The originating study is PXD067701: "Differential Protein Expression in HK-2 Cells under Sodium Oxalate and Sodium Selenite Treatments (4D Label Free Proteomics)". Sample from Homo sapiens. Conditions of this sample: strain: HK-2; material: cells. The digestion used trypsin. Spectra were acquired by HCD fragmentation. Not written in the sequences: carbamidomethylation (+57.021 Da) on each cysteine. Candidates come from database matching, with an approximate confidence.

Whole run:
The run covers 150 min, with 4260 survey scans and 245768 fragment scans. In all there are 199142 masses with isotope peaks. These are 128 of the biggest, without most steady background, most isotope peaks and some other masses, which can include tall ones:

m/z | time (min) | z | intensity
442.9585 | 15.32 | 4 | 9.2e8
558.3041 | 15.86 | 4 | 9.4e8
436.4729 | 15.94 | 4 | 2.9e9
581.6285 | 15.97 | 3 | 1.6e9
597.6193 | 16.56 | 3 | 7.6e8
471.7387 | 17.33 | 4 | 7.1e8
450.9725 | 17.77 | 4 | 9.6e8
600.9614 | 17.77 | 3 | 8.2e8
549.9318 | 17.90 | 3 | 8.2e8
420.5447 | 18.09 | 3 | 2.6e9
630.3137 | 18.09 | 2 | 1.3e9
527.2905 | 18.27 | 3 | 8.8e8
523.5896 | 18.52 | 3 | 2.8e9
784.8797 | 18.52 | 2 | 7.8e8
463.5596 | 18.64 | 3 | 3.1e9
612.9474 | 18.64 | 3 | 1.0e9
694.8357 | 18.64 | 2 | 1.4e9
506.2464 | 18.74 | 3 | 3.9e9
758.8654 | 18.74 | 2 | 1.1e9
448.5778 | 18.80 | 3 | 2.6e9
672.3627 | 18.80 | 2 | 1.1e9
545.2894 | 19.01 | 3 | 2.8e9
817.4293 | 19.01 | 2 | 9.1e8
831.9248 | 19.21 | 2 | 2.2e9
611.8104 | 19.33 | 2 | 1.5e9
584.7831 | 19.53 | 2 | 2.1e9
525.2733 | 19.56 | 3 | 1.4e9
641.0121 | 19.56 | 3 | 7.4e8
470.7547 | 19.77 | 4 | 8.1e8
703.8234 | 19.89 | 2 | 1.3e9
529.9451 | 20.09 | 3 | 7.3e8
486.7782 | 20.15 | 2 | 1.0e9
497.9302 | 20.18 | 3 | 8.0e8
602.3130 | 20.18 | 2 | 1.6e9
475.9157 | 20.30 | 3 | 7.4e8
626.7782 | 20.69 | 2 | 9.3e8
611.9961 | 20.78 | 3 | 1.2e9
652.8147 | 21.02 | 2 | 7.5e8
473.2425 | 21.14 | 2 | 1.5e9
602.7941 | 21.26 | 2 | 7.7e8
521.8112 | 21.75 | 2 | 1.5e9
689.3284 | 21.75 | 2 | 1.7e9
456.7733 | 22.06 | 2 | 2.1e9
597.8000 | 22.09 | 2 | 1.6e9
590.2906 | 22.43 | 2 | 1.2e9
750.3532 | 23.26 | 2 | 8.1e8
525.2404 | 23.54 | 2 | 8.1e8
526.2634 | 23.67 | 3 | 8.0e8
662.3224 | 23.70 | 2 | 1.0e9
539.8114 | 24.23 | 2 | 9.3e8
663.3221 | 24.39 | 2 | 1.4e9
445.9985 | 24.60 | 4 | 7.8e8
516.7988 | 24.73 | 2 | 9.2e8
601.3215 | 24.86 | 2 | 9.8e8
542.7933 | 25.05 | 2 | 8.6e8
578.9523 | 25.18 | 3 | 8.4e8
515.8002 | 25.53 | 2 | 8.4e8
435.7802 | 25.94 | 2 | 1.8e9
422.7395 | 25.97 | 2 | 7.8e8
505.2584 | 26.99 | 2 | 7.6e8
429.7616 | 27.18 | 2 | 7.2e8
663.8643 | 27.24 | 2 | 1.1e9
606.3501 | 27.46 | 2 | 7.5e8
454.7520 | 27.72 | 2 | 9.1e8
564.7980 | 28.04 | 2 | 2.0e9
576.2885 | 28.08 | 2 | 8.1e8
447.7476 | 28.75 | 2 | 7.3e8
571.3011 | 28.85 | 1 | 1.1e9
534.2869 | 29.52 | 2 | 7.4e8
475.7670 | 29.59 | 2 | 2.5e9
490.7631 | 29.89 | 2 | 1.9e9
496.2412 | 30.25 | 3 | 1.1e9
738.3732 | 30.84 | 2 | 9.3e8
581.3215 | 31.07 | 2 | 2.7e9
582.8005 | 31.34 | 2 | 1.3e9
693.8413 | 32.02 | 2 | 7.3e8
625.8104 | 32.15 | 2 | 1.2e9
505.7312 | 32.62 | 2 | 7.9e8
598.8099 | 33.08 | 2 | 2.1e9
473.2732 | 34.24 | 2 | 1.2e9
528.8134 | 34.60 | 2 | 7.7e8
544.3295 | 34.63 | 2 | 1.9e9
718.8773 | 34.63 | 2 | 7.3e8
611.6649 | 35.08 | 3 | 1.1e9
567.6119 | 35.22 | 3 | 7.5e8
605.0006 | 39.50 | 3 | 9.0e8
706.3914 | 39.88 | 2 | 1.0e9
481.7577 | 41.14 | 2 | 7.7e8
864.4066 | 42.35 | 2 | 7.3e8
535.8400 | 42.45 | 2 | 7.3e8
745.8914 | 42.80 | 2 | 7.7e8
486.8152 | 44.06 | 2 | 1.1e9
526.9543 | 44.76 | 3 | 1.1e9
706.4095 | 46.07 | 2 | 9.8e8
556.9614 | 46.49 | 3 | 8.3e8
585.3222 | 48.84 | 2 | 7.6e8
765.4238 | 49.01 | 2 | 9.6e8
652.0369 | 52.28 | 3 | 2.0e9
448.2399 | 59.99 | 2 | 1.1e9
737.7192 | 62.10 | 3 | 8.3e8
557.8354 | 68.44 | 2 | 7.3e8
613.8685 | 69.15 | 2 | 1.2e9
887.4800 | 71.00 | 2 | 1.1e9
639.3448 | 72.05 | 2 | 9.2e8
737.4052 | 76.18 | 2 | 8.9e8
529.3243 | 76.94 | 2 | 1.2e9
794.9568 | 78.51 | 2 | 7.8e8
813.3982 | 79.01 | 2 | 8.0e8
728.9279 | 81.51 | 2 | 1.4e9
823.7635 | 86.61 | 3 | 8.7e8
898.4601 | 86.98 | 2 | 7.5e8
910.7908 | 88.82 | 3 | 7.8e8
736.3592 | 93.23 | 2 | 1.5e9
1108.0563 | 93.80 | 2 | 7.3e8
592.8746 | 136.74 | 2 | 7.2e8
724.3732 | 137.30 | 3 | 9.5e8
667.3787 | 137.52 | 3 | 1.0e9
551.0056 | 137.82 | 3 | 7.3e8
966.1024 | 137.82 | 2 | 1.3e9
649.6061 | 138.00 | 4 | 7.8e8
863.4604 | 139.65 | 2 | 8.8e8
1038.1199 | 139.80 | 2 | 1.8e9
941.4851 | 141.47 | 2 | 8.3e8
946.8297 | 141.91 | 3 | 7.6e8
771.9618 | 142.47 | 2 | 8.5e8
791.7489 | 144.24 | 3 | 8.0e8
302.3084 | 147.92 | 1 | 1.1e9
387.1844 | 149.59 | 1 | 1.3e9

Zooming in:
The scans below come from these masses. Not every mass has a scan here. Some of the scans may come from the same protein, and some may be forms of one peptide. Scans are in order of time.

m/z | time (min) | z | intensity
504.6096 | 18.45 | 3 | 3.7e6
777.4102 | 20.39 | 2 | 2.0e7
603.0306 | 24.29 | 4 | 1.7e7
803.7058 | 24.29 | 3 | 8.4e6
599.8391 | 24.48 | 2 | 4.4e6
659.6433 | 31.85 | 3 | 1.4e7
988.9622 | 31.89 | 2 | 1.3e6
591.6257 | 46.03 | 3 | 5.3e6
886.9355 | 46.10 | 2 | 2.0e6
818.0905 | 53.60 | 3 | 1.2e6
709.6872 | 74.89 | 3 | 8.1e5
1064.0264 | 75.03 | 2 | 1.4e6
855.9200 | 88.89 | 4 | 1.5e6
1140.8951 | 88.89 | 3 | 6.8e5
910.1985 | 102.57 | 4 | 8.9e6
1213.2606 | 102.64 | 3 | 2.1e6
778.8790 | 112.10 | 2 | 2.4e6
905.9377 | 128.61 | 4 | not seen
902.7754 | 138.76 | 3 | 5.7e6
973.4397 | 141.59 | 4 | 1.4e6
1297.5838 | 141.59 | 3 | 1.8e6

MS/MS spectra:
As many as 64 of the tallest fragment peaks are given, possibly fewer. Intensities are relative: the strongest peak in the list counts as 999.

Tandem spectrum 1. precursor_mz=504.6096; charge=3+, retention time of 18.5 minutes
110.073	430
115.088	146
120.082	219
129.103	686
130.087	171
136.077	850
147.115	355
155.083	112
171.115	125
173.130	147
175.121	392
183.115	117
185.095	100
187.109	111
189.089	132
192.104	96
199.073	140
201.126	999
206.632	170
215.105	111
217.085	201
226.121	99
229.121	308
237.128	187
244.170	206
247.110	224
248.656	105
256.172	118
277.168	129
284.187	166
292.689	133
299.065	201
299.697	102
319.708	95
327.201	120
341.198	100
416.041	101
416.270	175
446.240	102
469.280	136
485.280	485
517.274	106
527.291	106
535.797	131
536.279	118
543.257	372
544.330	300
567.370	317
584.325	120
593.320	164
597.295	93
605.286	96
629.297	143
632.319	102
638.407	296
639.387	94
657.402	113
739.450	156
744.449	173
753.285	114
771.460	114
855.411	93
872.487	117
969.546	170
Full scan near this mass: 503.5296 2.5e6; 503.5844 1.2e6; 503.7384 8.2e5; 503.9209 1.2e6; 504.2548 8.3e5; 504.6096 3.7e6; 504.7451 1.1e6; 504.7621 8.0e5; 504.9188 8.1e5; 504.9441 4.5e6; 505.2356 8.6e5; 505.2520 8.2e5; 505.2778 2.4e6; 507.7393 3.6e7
Call: RQEEPQSLQAAVR
Confidence: 99%
Not ruled out: none found
Annotation: {"485.280": "y9++", "175.121": "y1", "543.257": "b4", "544.330": "y5", "416.270": "y4", "744.449": "y7", "969.546": "y9", "872.487": "y8", "657.402": "y6", "527.291": "y5-NH3", "855.411": "b7"}

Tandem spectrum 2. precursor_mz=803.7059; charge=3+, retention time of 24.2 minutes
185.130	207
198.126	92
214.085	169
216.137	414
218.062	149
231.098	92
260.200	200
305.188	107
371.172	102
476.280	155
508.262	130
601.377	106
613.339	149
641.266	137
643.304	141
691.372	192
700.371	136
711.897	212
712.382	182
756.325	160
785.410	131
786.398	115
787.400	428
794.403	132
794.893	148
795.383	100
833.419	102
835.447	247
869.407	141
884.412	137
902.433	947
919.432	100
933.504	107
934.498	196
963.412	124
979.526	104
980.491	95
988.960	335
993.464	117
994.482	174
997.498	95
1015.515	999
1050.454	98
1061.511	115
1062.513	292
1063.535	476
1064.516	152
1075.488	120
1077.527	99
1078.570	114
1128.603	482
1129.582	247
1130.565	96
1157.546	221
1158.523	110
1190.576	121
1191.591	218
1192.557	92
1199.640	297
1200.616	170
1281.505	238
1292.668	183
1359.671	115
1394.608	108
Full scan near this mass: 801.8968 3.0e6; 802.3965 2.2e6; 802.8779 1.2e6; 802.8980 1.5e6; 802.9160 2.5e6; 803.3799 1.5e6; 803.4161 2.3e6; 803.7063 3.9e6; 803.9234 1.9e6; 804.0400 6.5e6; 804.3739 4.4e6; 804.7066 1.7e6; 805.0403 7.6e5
Call: GCSKPLCCSCALLDSSHSELK
Confidence: 99%
Not ruled out: none found
Annotation: {"1015.515": "y9", "902.433": "y8", "1128.603": "y10", "787.400": "y7", "216.137": "int. SK", "988.960": "y17++", "1199.640": "y11", "1281.505": "b11", "185.130": "int. AL", "260.200": "y2", "476.280": "y4", "613.339": "y5", "218.062": "b2", "700.371": "y6", "508.262": "y9++", "1359.671": "y12", "997.498": "y9-H2O", "198.126": "int. SK-H2O"}

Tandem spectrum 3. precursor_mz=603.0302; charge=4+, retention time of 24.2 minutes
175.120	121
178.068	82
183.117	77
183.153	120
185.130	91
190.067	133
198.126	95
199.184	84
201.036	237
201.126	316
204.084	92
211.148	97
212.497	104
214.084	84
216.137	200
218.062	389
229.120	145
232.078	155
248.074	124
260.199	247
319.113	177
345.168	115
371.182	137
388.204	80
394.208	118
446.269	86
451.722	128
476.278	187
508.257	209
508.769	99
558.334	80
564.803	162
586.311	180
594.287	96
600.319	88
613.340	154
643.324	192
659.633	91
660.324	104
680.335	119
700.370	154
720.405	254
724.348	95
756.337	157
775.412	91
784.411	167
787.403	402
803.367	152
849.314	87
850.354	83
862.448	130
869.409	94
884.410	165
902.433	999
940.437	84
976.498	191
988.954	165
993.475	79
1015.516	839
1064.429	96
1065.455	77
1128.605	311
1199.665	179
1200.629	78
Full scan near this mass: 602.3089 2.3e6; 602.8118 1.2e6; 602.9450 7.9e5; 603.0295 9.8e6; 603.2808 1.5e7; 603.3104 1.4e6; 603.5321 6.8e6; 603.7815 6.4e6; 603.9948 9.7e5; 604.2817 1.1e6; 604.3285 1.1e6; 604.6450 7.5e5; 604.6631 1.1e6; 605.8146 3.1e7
Same neutral mass as scan 2, at another charge and at about the same time. Shared peaks include scan 2's y5, y6, y7, y8, y9, y9++, y10 and y17++.
Call: GCSKPLCCSCALLDSSHSELK
Confidence: 99%
Not ruled out: none found
Annotation: {"902.433": "y8", "1015.516": "y9", "787.403": "y7", "218.062": "b2", "201.126": "int. LD-CO", "1128.605": "y10", "260.199": "y2", "508.257": "y9++", "216.137": "int. SK", "643.324": "b6", "476.278": "y4", "319.113": "int. SCA", "884.410": "y8-H2O", "988.954": "y17++", "564.803": "y10++", "232.078": "int. CA", "613.340": "y5", "700.370": "y6", "803.367": "b7", "229.120": "int. LD", "371.182": "int. PLC", "190.067": "a2", "451.722": "y8++", "248.074": "int. CS", "183.153": "int. PL-CO", "680.335": "y12++", "394.208": "y7++", "211.148": "int. PL", "198.126": "int. SK-H2O", "204.084": "int. CA-CO", "185.130": "int. AL", "659.633": "y17+++", "600.319": "y11++", "940.437": "y16++"}

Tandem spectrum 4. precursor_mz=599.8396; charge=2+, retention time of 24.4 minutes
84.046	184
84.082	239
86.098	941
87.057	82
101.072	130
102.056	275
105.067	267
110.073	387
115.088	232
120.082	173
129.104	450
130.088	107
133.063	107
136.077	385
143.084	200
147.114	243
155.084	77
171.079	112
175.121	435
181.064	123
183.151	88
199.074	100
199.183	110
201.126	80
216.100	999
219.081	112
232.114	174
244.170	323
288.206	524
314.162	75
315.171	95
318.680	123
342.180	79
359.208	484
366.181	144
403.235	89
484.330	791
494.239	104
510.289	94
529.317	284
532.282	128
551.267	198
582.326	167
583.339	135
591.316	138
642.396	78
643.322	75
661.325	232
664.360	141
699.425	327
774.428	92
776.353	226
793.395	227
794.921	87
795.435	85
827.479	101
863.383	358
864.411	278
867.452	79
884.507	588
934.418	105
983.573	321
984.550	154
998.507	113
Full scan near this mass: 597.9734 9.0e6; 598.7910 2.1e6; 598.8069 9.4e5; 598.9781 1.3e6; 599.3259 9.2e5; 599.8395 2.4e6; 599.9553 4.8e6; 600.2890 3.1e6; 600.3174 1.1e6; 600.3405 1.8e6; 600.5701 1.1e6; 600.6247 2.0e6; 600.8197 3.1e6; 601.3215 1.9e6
Call: SQVGQGIGIPSR
Confidence: 99%
Not ruled out: none found
Annotation: {"216.100": "b2", "86.098": "immonium L/I", "884.507": "y9", "359.208": "y3", "175.121": "y1", "699.425": "y7", "983.573": "y10", "529.317": "y5", "84.046": "immonium Q-NH3", "591.316": "prec-NH3++", "101.072": "immonium Q", "827.479": "y8", "199.074": "b2-NH3", "315.171": "b3", "342.180": "y3-NH3", "642.396": "y6"}

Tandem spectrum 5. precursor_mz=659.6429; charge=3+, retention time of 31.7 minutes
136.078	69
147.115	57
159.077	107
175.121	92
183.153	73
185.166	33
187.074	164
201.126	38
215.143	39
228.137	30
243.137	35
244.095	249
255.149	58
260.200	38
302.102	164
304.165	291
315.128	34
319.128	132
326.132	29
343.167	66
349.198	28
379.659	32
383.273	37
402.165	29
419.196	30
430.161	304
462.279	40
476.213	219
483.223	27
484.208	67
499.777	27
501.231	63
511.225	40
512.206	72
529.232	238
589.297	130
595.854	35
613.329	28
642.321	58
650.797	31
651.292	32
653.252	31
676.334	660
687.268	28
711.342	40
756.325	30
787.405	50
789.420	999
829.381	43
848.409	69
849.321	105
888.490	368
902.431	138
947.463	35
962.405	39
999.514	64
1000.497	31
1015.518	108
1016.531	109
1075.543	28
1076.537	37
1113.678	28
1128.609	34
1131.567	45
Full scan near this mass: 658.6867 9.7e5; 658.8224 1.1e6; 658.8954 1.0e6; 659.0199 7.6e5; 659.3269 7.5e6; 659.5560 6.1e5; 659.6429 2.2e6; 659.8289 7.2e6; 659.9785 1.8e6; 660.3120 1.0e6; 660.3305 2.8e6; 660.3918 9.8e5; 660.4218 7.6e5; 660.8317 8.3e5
Compared with scan 3, this peptide measures about 432.18 Da lighter. Shared peaks include that scan's y2, y5, y7, y8, y9 and y10.
Call: PLCCSCALLDSSHSELK
Confidence: 90%
Not ruled out: none found
Annotation: {"902.431": "y8", "1015.518": "y9", "849.321": "b7", "183.153": "a2", "147.115": "y1", "787.405": "y7", "962.405": "b8", "260.200": "y2", "1128.609": "y10", "613.329": "y5"}

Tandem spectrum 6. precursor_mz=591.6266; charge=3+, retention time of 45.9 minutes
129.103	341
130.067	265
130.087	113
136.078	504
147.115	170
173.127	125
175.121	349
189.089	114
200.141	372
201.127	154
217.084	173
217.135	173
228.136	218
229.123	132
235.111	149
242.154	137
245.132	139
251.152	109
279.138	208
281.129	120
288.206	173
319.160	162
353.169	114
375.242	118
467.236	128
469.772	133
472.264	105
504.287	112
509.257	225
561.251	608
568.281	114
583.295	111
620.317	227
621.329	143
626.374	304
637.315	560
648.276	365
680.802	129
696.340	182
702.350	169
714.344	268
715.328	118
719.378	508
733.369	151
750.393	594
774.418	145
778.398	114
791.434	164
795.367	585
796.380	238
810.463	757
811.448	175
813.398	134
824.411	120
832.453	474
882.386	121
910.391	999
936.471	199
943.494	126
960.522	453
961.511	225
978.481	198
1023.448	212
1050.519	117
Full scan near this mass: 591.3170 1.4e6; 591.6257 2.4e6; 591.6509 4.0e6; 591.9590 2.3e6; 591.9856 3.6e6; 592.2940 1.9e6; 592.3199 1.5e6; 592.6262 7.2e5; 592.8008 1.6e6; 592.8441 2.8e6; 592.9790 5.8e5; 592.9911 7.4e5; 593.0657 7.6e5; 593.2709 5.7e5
Call: SHQGVQLIDFSPCER
Confidence: 99%
Not ruled out: none found
Annotation: {"910.391": "y7", "561.251": "y4", "750.393": "b7", "795.367": "y6", "637.315": "b6", "648.276": "y5", "175.121": "y1", "509.257": "b5", "1023.448": "y8", "978.481": "b9", "702.350": "y12-NH3++", "319.160": "b6++", "733.369": "b7-NH3", "281.129": "y4++"}

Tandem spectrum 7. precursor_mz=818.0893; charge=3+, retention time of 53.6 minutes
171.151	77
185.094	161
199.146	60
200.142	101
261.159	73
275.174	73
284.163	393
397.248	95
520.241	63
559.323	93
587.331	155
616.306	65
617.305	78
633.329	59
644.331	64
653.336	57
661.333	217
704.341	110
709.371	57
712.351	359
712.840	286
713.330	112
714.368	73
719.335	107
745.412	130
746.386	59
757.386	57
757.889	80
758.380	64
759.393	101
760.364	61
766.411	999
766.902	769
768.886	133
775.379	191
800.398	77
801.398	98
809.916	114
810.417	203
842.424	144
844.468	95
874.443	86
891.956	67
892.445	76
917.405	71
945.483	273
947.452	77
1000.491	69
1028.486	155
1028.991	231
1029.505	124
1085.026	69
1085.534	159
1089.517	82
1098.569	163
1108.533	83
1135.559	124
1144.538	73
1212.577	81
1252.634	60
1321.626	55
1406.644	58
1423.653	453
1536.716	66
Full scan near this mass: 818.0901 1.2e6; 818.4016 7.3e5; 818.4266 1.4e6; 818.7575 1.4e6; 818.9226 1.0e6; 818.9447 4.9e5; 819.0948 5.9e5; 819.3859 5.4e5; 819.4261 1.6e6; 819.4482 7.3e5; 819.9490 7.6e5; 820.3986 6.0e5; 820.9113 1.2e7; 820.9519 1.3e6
Call: SPVIGSEVFLPNSNHVASGAGEAGR
Confidence: 99%
Not ruled out: none found
Annotation: {"1423.653": "y15", "284.163": "b3", "712.351": "y15++", "1028.991": "y21++ M+1", "775.379": "y9", "185.094": "b2", "1085.534": "y22++ M+1", "1028.486": "y21++", "842.424": "y17++", "768.886": "y16++", "704.341": "y8", "397.248": "b4", "874.443": "y10", "1108.533": "y12-NH3", "1212.577": "y13", "617.305": "y7", "947.452": "y19-H2O++", "1085.026": "y22++", "891.956": "y18++", "760.364": "y16-NH3++", "1406.644": "y15-NH3"}

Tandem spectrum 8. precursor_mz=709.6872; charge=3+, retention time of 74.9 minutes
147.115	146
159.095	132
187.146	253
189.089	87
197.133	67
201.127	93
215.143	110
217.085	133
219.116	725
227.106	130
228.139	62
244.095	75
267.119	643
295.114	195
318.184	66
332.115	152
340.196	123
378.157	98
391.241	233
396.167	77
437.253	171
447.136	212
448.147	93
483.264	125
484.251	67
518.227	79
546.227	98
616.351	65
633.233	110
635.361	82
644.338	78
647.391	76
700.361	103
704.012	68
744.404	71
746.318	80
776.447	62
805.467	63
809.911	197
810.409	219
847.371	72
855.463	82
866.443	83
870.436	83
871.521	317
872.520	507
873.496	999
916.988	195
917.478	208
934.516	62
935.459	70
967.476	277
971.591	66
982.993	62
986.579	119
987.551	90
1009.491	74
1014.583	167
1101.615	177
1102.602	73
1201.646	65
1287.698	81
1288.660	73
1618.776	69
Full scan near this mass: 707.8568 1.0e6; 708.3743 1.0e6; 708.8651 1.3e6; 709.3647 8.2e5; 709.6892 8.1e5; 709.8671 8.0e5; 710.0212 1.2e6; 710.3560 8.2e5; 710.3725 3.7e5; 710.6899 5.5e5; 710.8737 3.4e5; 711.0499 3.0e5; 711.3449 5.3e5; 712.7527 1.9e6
Call: YMTISDEWDIPEKQPFK
Confidence: 99%
Not ruled out: none found
Annotation: {"873.496": "y7", "267.119": "a2", "391.241": "y3", "810.409": "y13++ M+1", "809.911": "y13++", "916.988": "y15++", "295.114": "b2", "1101.615": "y9", "437.253": "y7++", "332.115": "int. SDE", "147.115": "y1", "159.095": "immonium W", "483.264": "int. PEKQ", "986.579": "y8", "700.361": "y11-NH3++", "378.157": "b3-H2O", "866.443": "y14++", "1287.698": "y10", "644.338": "y10++", "396.167": "b3", "647.391": "y5", "1618.776": "y13", "704.012": "prec-NH3+++", "776.447": "y6"}

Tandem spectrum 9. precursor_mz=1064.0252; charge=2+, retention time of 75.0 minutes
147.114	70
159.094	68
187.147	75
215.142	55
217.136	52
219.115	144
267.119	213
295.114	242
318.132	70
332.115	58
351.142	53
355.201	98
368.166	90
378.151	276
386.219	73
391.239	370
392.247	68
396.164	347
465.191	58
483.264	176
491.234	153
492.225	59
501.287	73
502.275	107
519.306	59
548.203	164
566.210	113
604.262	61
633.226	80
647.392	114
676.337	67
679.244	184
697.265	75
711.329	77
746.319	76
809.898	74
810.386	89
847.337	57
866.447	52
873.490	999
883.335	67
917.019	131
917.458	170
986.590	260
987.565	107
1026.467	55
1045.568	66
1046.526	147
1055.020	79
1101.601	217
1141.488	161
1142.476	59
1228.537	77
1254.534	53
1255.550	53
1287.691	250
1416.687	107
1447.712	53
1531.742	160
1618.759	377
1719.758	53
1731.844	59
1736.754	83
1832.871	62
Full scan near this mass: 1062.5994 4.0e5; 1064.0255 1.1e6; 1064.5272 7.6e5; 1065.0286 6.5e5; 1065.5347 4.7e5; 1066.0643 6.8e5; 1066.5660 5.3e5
Same neutral mass as scan 8, at another charge and at about the same time. Shared peaks include that scan's y5, y7, y8, y9, y10, y13, y13++ and y14++.
Call: YMTISDEWDIPEKQPFK
Confidence: 99%
Not ruled out: none found
Annotation: {"873.490": "y7", "1618.759": "y13", "391.239": "y3", "396.164": "b3", "378.151": "b3-H2O", "986.590": "y8", "1287.691": "y10", "295.114": "b2", "1101.601": "y9", "267.119": "a2", "1531.742": "y12", "491.234": "b4-H2O", "647.392": "y5", "502.275": "y4-NH3", "355.201": "int. PEK", "368.166": "a3", "1736.754": "b14", "1055.020": "prec-H2O++", "187.147": "int. TI-CO", "809.898": "y13++", "501.287": "y4-H2O", "147.114": "y1", "159.094": "immonium W", "1832.871": "y15", "519.306": "y4", "1731.844": "y14", "215.142": "int. TI", "1719.758": "b14-NH3", "1254.534": "b10", "866.447": "y14++"}

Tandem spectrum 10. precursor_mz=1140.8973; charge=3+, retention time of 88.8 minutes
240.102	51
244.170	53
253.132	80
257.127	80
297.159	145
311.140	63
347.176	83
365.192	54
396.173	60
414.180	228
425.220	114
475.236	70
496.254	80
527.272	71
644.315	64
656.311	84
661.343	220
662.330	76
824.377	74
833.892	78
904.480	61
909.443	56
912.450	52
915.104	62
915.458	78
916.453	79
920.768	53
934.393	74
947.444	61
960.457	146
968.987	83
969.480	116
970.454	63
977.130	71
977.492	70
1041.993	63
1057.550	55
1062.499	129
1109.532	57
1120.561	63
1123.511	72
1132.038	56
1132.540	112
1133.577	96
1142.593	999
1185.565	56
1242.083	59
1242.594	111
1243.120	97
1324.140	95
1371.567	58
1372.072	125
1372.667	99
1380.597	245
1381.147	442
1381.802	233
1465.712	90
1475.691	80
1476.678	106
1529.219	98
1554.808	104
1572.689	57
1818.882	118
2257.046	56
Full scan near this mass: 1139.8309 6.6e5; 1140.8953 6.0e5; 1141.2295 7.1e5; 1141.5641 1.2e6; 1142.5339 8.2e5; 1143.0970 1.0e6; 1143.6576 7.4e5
Call: EFHLEYDKLEERPHLPSTFNYNPAQQAF
Confidence: 90%
Not ruled out: none found
Annotation: {"414.180": "b3", "661.343": "y6", "1062.499": "b8", "969.480": "b15++ M+1", "656.311": "b5", "347.176": "y3-H2O", "968.987": "b15++", "916.453": "y16++", "934.393": "b7", "527.272": "b4", "475.236": "y4-H2O", "644.315": "y6-NH3", "396.173": "b3-H2O", "365.192": "y3", "912.450": "b14++"}

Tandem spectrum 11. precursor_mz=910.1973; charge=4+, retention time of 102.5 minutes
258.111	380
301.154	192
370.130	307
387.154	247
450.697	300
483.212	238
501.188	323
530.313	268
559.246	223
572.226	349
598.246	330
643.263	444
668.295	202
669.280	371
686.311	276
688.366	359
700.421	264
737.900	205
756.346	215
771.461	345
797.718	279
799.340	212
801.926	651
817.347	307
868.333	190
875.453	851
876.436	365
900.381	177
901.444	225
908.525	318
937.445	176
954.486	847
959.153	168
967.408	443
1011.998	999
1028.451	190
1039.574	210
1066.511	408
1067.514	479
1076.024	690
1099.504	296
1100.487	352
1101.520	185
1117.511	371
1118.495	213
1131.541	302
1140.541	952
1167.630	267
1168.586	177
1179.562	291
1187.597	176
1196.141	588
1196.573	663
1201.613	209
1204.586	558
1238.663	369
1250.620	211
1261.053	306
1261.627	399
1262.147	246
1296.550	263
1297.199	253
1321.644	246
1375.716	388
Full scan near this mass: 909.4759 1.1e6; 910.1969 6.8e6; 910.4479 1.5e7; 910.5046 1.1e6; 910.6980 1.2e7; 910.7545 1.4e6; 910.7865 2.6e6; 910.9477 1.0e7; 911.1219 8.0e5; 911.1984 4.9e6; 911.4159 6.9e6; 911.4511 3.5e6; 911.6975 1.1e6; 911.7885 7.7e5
Call: QEELDAMTQALQEQDSAFGAVHAQMHAAVGQLGR
Confidence: 99%
Not ruled out: none found
Annotation: {"1011.998": "y20++", "1140.541": "y22++", "875.453": "y17++", "954.486": "y19++", "1076.024": "y21++", "801.926": "y16++", "1204.586": "y23++", "1067.514": "y21-NH3++", "1375.716": "y13", "258.111": "b2", "669.280": "b6-NH3", "1117.511": "b10", "1238.663": "y12", "688.366": "y13++", "1100.487": "b10-NH3", "771.461": "y8", "598.246": "b5-NH3", "908.525": "y9", "817.347": "b7", "370.130": "b3-NH3", "1131.541": "y22-H2O++", "1099.504": "b10-H2O", "686.311": "b6", "530.313": "y5", "1167.630": "y11", "700.421": "y7", "387.154": "b3", "483.212": "b4-NH3", "799.340": "b7-H2O", "1039.574": "y10", "737.900": "y14++", "668.295": "b6-H2O", "301.154": "int. TQA", "1028.451": "b9-H2O", "900.381": "b8-H2O"}

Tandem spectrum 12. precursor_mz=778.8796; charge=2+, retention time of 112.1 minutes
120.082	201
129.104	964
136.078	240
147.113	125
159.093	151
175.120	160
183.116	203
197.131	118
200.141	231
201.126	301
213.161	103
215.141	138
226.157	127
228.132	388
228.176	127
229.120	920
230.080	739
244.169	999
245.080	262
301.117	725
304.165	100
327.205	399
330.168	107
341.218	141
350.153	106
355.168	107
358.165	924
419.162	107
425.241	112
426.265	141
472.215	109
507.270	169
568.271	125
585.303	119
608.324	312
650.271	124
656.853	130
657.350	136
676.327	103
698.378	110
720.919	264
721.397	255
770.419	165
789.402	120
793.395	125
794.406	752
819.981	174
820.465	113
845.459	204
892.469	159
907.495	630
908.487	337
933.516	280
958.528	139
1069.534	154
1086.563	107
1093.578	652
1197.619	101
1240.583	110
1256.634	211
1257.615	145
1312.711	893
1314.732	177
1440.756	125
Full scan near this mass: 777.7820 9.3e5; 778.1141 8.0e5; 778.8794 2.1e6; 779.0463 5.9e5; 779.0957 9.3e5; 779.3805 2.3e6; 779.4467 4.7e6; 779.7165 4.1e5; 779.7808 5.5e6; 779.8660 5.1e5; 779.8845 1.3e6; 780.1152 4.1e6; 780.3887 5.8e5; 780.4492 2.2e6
Call: DNAYWLWTFQGR
Confidence: 99%
Not ruled out: none found
Annotation: {"794.406": "y6", "230.080": "b2", "301.117": "b3", "1093.578": "y8", "907.495": "y7", "608.324": "y5", "136.078": "immonium Y", "1256.634": "y9", "120.082": "immonium F", "507.270": "y4", "175.120": "y1", "159.093": "immonium W", "650.271": "b5"}

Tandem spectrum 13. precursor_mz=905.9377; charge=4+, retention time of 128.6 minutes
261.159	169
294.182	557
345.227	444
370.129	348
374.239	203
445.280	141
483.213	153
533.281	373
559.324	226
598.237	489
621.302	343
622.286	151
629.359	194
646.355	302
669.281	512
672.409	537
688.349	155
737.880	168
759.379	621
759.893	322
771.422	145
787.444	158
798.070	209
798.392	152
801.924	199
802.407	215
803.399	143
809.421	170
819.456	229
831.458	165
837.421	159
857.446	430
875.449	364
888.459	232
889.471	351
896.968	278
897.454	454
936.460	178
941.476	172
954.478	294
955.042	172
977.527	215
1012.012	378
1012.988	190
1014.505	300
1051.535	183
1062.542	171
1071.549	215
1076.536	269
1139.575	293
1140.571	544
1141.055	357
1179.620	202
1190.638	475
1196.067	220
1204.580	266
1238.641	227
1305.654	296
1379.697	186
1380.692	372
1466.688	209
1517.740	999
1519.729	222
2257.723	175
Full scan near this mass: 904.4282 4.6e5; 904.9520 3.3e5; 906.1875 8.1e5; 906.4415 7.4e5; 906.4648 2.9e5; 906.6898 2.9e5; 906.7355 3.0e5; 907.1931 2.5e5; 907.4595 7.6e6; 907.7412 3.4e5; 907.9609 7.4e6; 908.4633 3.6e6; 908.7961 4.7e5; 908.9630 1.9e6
Relative to scan 11, the neutral mass is about 17.04 Da lighter. Shared peaks include scan 11's y12, y16++, y17++, y19++, y20++ and y23++. Shifted by that mass: scan 11's b6 to 669.281.
Call: (pyro)-QEELDAMTQALQEQDSAFGAVHAQMHAAVGQLGR
Confidence: 90%
Not ruled out: none found
Annotation: {"1140.571": "y22++", "669.281": "b6", "598.237": "b5", "345.227": "y3", "1012.012": "y20++", "875.449": "y17++", "370.129": "b3", "954.478": "y19++", "1204.580": "y23++", "1238.641": "y12", "1196.067": "y23-NH3++", "801.924": "y16++", "737.880": "y14++", "688.349": "y13++", "483.213": "b4", "803.399": "y23+++"}

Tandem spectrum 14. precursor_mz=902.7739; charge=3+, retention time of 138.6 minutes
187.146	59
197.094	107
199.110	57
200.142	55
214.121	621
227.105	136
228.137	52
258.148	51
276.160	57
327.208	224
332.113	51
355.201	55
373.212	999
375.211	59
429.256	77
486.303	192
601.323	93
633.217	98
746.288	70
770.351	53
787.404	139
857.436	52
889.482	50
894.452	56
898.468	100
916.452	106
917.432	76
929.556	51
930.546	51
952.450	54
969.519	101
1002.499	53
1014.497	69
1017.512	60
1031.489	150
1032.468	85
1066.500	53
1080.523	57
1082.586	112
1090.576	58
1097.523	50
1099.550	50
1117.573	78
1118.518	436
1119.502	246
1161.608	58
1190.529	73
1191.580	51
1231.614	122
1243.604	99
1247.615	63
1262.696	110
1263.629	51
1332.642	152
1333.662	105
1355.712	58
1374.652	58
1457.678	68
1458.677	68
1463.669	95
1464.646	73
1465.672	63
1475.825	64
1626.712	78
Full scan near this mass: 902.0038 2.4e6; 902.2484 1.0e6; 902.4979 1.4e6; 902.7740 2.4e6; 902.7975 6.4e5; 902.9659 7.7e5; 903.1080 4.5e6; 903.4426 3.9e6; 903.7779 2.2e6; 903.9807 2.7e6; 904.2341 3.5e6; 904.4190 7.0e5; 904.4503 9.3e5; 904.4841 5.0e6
Call: VNLFTDFDKYMTISDEWDIPEK
Confidence: 99%
Not ruled out: none found
Annotation: {"373.212": "y3", "214.121": "b2", "1118.518": "y9", "327.208": "b3", "486.303": "y4", "1332.642": "y11", "1031.489": "y8", "787.404": "y6", "227.105": "int. PE", "1231.614": "y10", "197.094": "b2-NH3", "916.452": "y7", "1243.604": "b10", "1463.669": "y12", "601.323": "y5", "1626.712": "y13", "1190.529": "y19++", "1458.677": "b12-NH3", "1457.678": "b12-H2O", "1374.652": "b11", "199.110": "int. PE-CO", "1080.523": "b9", "276.160": "y2", "200.142": "int. NL-CO", "355.201": "y3-H2O", "952.450": "b8", "1066.500": "y17++", "228.137": "int. NL", "258.148": "y2-H2O", "332.113": "int. SDE"}

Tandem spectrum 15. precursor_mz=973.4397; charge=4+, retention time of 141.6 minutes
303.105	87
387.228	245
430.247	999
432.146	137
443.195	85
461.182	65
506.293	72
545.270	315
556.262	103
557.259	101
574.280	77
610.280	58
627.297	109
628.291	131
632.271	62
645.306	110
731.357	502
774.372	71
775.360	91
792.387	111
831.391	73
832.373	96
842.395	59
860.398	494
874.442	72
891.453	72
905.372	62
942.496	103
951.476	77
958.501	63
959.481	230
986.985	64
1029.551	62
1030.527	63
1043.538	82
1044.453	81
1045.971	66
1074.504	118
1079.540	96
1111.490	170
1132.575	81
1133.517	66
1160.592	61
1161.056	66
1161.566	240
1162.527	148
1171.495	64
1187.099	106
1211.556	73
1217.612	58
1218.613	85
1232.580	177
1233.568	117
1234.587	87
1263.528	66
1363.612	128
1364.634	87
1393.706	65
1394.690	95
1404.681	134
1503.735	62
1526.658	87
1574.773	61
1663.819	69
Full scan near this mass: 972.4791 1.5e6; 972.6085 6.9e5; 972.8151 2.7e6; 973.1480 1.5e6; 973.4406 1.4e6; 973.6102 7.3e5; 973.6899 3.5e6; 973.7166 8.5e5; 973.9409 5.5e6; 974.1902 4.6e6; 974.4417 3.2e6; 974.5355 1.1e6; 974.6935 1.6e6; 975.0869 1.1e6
Call: SMNGALAFVDTSDCTVMNIAEHYMASDVEWDPTGR
Confidence: 90%
Not ruled out: none found
Annotation: {"430.247": "y4", "731.357": "y6", "860.398": "y7", "545.270": "y5", "959.481": "y8", "1232.580": "y11", "1111.490": "y19++", "628.291": "b7-NH3", "1363.612": "y12", "1074.504": "y9", "792.387": "b8", "645.306": "b7", "627.297": "b7-H2O", "556.262": "b6-H2O", "832.373": "y14++", "775.360": "b8-NH3", "1526.658": "y13", "574.280": "b6", "1211.556": "y21++", "891.453": "b9", "774.372": "b8-H2O", "1045.971": "y18++", "461.182": "b5", "842.395": "y7-H2O"}

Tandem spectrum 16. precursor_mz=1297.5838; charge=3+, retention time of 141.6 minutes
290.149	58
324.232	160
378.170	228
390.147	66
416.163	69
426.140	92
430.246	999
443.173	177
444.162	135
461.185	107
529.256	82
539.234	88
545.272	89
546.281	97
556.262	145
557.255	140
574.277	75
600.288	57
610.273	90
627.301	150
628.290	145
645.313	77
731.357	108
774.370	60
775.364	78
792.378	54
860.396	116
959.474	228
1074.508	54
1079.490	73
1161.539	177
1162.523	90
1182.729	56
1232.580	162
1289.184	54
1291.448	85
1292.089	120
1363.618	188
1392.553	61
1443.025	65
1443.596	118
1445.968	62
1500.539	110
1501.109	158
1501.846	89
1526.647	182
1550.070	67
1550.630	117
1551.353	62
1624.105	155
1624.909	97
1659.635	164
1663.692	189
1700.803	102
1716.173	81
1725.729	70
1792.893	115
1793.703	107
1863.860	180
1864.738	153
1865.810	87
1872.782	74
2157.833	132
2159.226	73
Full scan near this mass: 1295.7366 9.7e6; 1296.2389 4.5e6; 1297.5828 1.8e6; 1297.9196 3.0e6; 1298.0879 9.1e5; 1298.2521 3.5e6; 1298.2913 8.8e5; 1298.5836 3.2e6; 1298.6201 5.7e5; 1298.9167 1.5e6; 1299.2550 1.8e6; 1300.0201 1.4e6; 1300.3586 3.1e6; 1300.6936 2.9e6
Same neutral mass as scan 15, at another charge and at about the same time. The peaks in common include that scan's y5, y6, y7, y8, y9, y11, y12 and y13.
Call: SMNGALAFVDTSDCTVMNIAEHYMASDVEWDPTGR
Confidence: 90%
Not ruled out: none found
Annotation: {"430.246": "y4", "959.474": "y8", "1363.618": "y12", "1526.647": "y13", "443.173": "b5-H2O", "1161.539": "y10", "1232.580": "y11", "627.301": "b7-H2O", "556.262": "b6-H2O", "628.290": "b7-NH3", "557.255": "b6-NH3", "444.162": "b5-NH3", "860.396": "y7", "731.357": "y6", "461.185": "b5", "545.272": "y5", "775.364": "b8-NH3", "645.313": "b7", "574.277": "b6", "390.147": "b4", "774.370": "b8-H2O", "1074.508": "y9", "792.378": "b8"}

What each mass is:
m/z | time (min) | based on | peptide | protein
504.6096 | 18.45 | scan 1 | RQEEPQSLQAAVR | PML
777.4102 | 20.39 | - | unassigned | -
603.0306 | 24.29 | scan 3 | GCSKPLCCSCALLDSSHSELK | PML
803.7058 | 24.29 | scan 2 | GCSKPLCCSCALLDSSHSELK | PML
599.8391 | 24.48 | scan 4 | SQVGQGIGIPSR | CNOT2
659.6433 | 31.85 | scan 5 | PLCCSCALLDSSHSELK | PML
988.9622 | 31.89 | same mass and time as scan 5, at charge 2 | PLCCSCALLDSSHSELK | PML
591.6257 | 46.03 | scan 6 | SHQGVQLIDFSPCER | EIF3B
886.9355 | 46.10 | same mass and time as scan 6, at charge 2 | SHQGVQLIDFSPCER | EIF3B
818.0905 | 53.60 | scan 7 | SPVIGSEVFLPNSNHVASGAGEAGR | a variant or close relative of PML
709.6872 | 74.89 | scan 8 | YMTISDEWDIPEKQPFK | EIF3B
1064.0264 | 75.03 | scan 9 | YMTISDEWDIPEKQPFK | EIF3B
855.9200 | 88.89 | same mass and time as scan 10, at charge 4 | EFHLEYDKLEERPHLPSTFNYNPAQQAF | CNOT2
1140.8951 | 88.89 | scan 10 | EFHLEYDKLEERPHLPSTFNYNPAQQAF | CNOT2
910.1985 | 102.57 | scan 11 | QEELDAMTQALQEQDSAFGAVHAQMHAAVGQLGR | PML
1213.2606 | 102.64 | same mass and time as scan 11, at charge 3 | QEELDAMTQALQEQDSAFGAVHAQMHAAVGQLGR | PML
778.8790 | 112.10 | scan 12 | DNAYWLWTFQGR | EIF3B
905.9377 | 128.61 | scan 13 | (pyro)-QEELDAMTQALQEQDSAFGAVHAQMHAAVGQLGR | PML
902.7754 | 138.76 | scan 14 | VNLFTDFDKYMTISDEWDIPEK | EIF3B
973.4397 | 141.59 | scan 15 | SMNGALAFVDTSDCTVMNIAEHYMASDVEWDPTGR | EIF3B
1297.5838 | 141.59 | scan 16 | SMNGALAFVDTSDCTVMNIAEHYMASDVEWDPTGR | EIF3B

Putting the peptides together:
- Scans 1, 2, 3, 5, 7, 11 and 13: 5 peptides of Protein PML (PML, P29590) or of its close relatives.
- Scans 4 and 10: 2 peptides of CCR4-NOT transcription complex subunit 2 (CNOT2, Q9NZN8). These scans cover residues 143-154 and 513-540 of its 540 residues.
- Scans 6, 8, 9, 12, 14, 15 and 16: 5 peptides of Eukaryotic translation initiation factor 3 subunit B (EIF3B, P55884). These scans cover residues 263-288, 372-386, 630-664 and 678-689 of its 814 residues.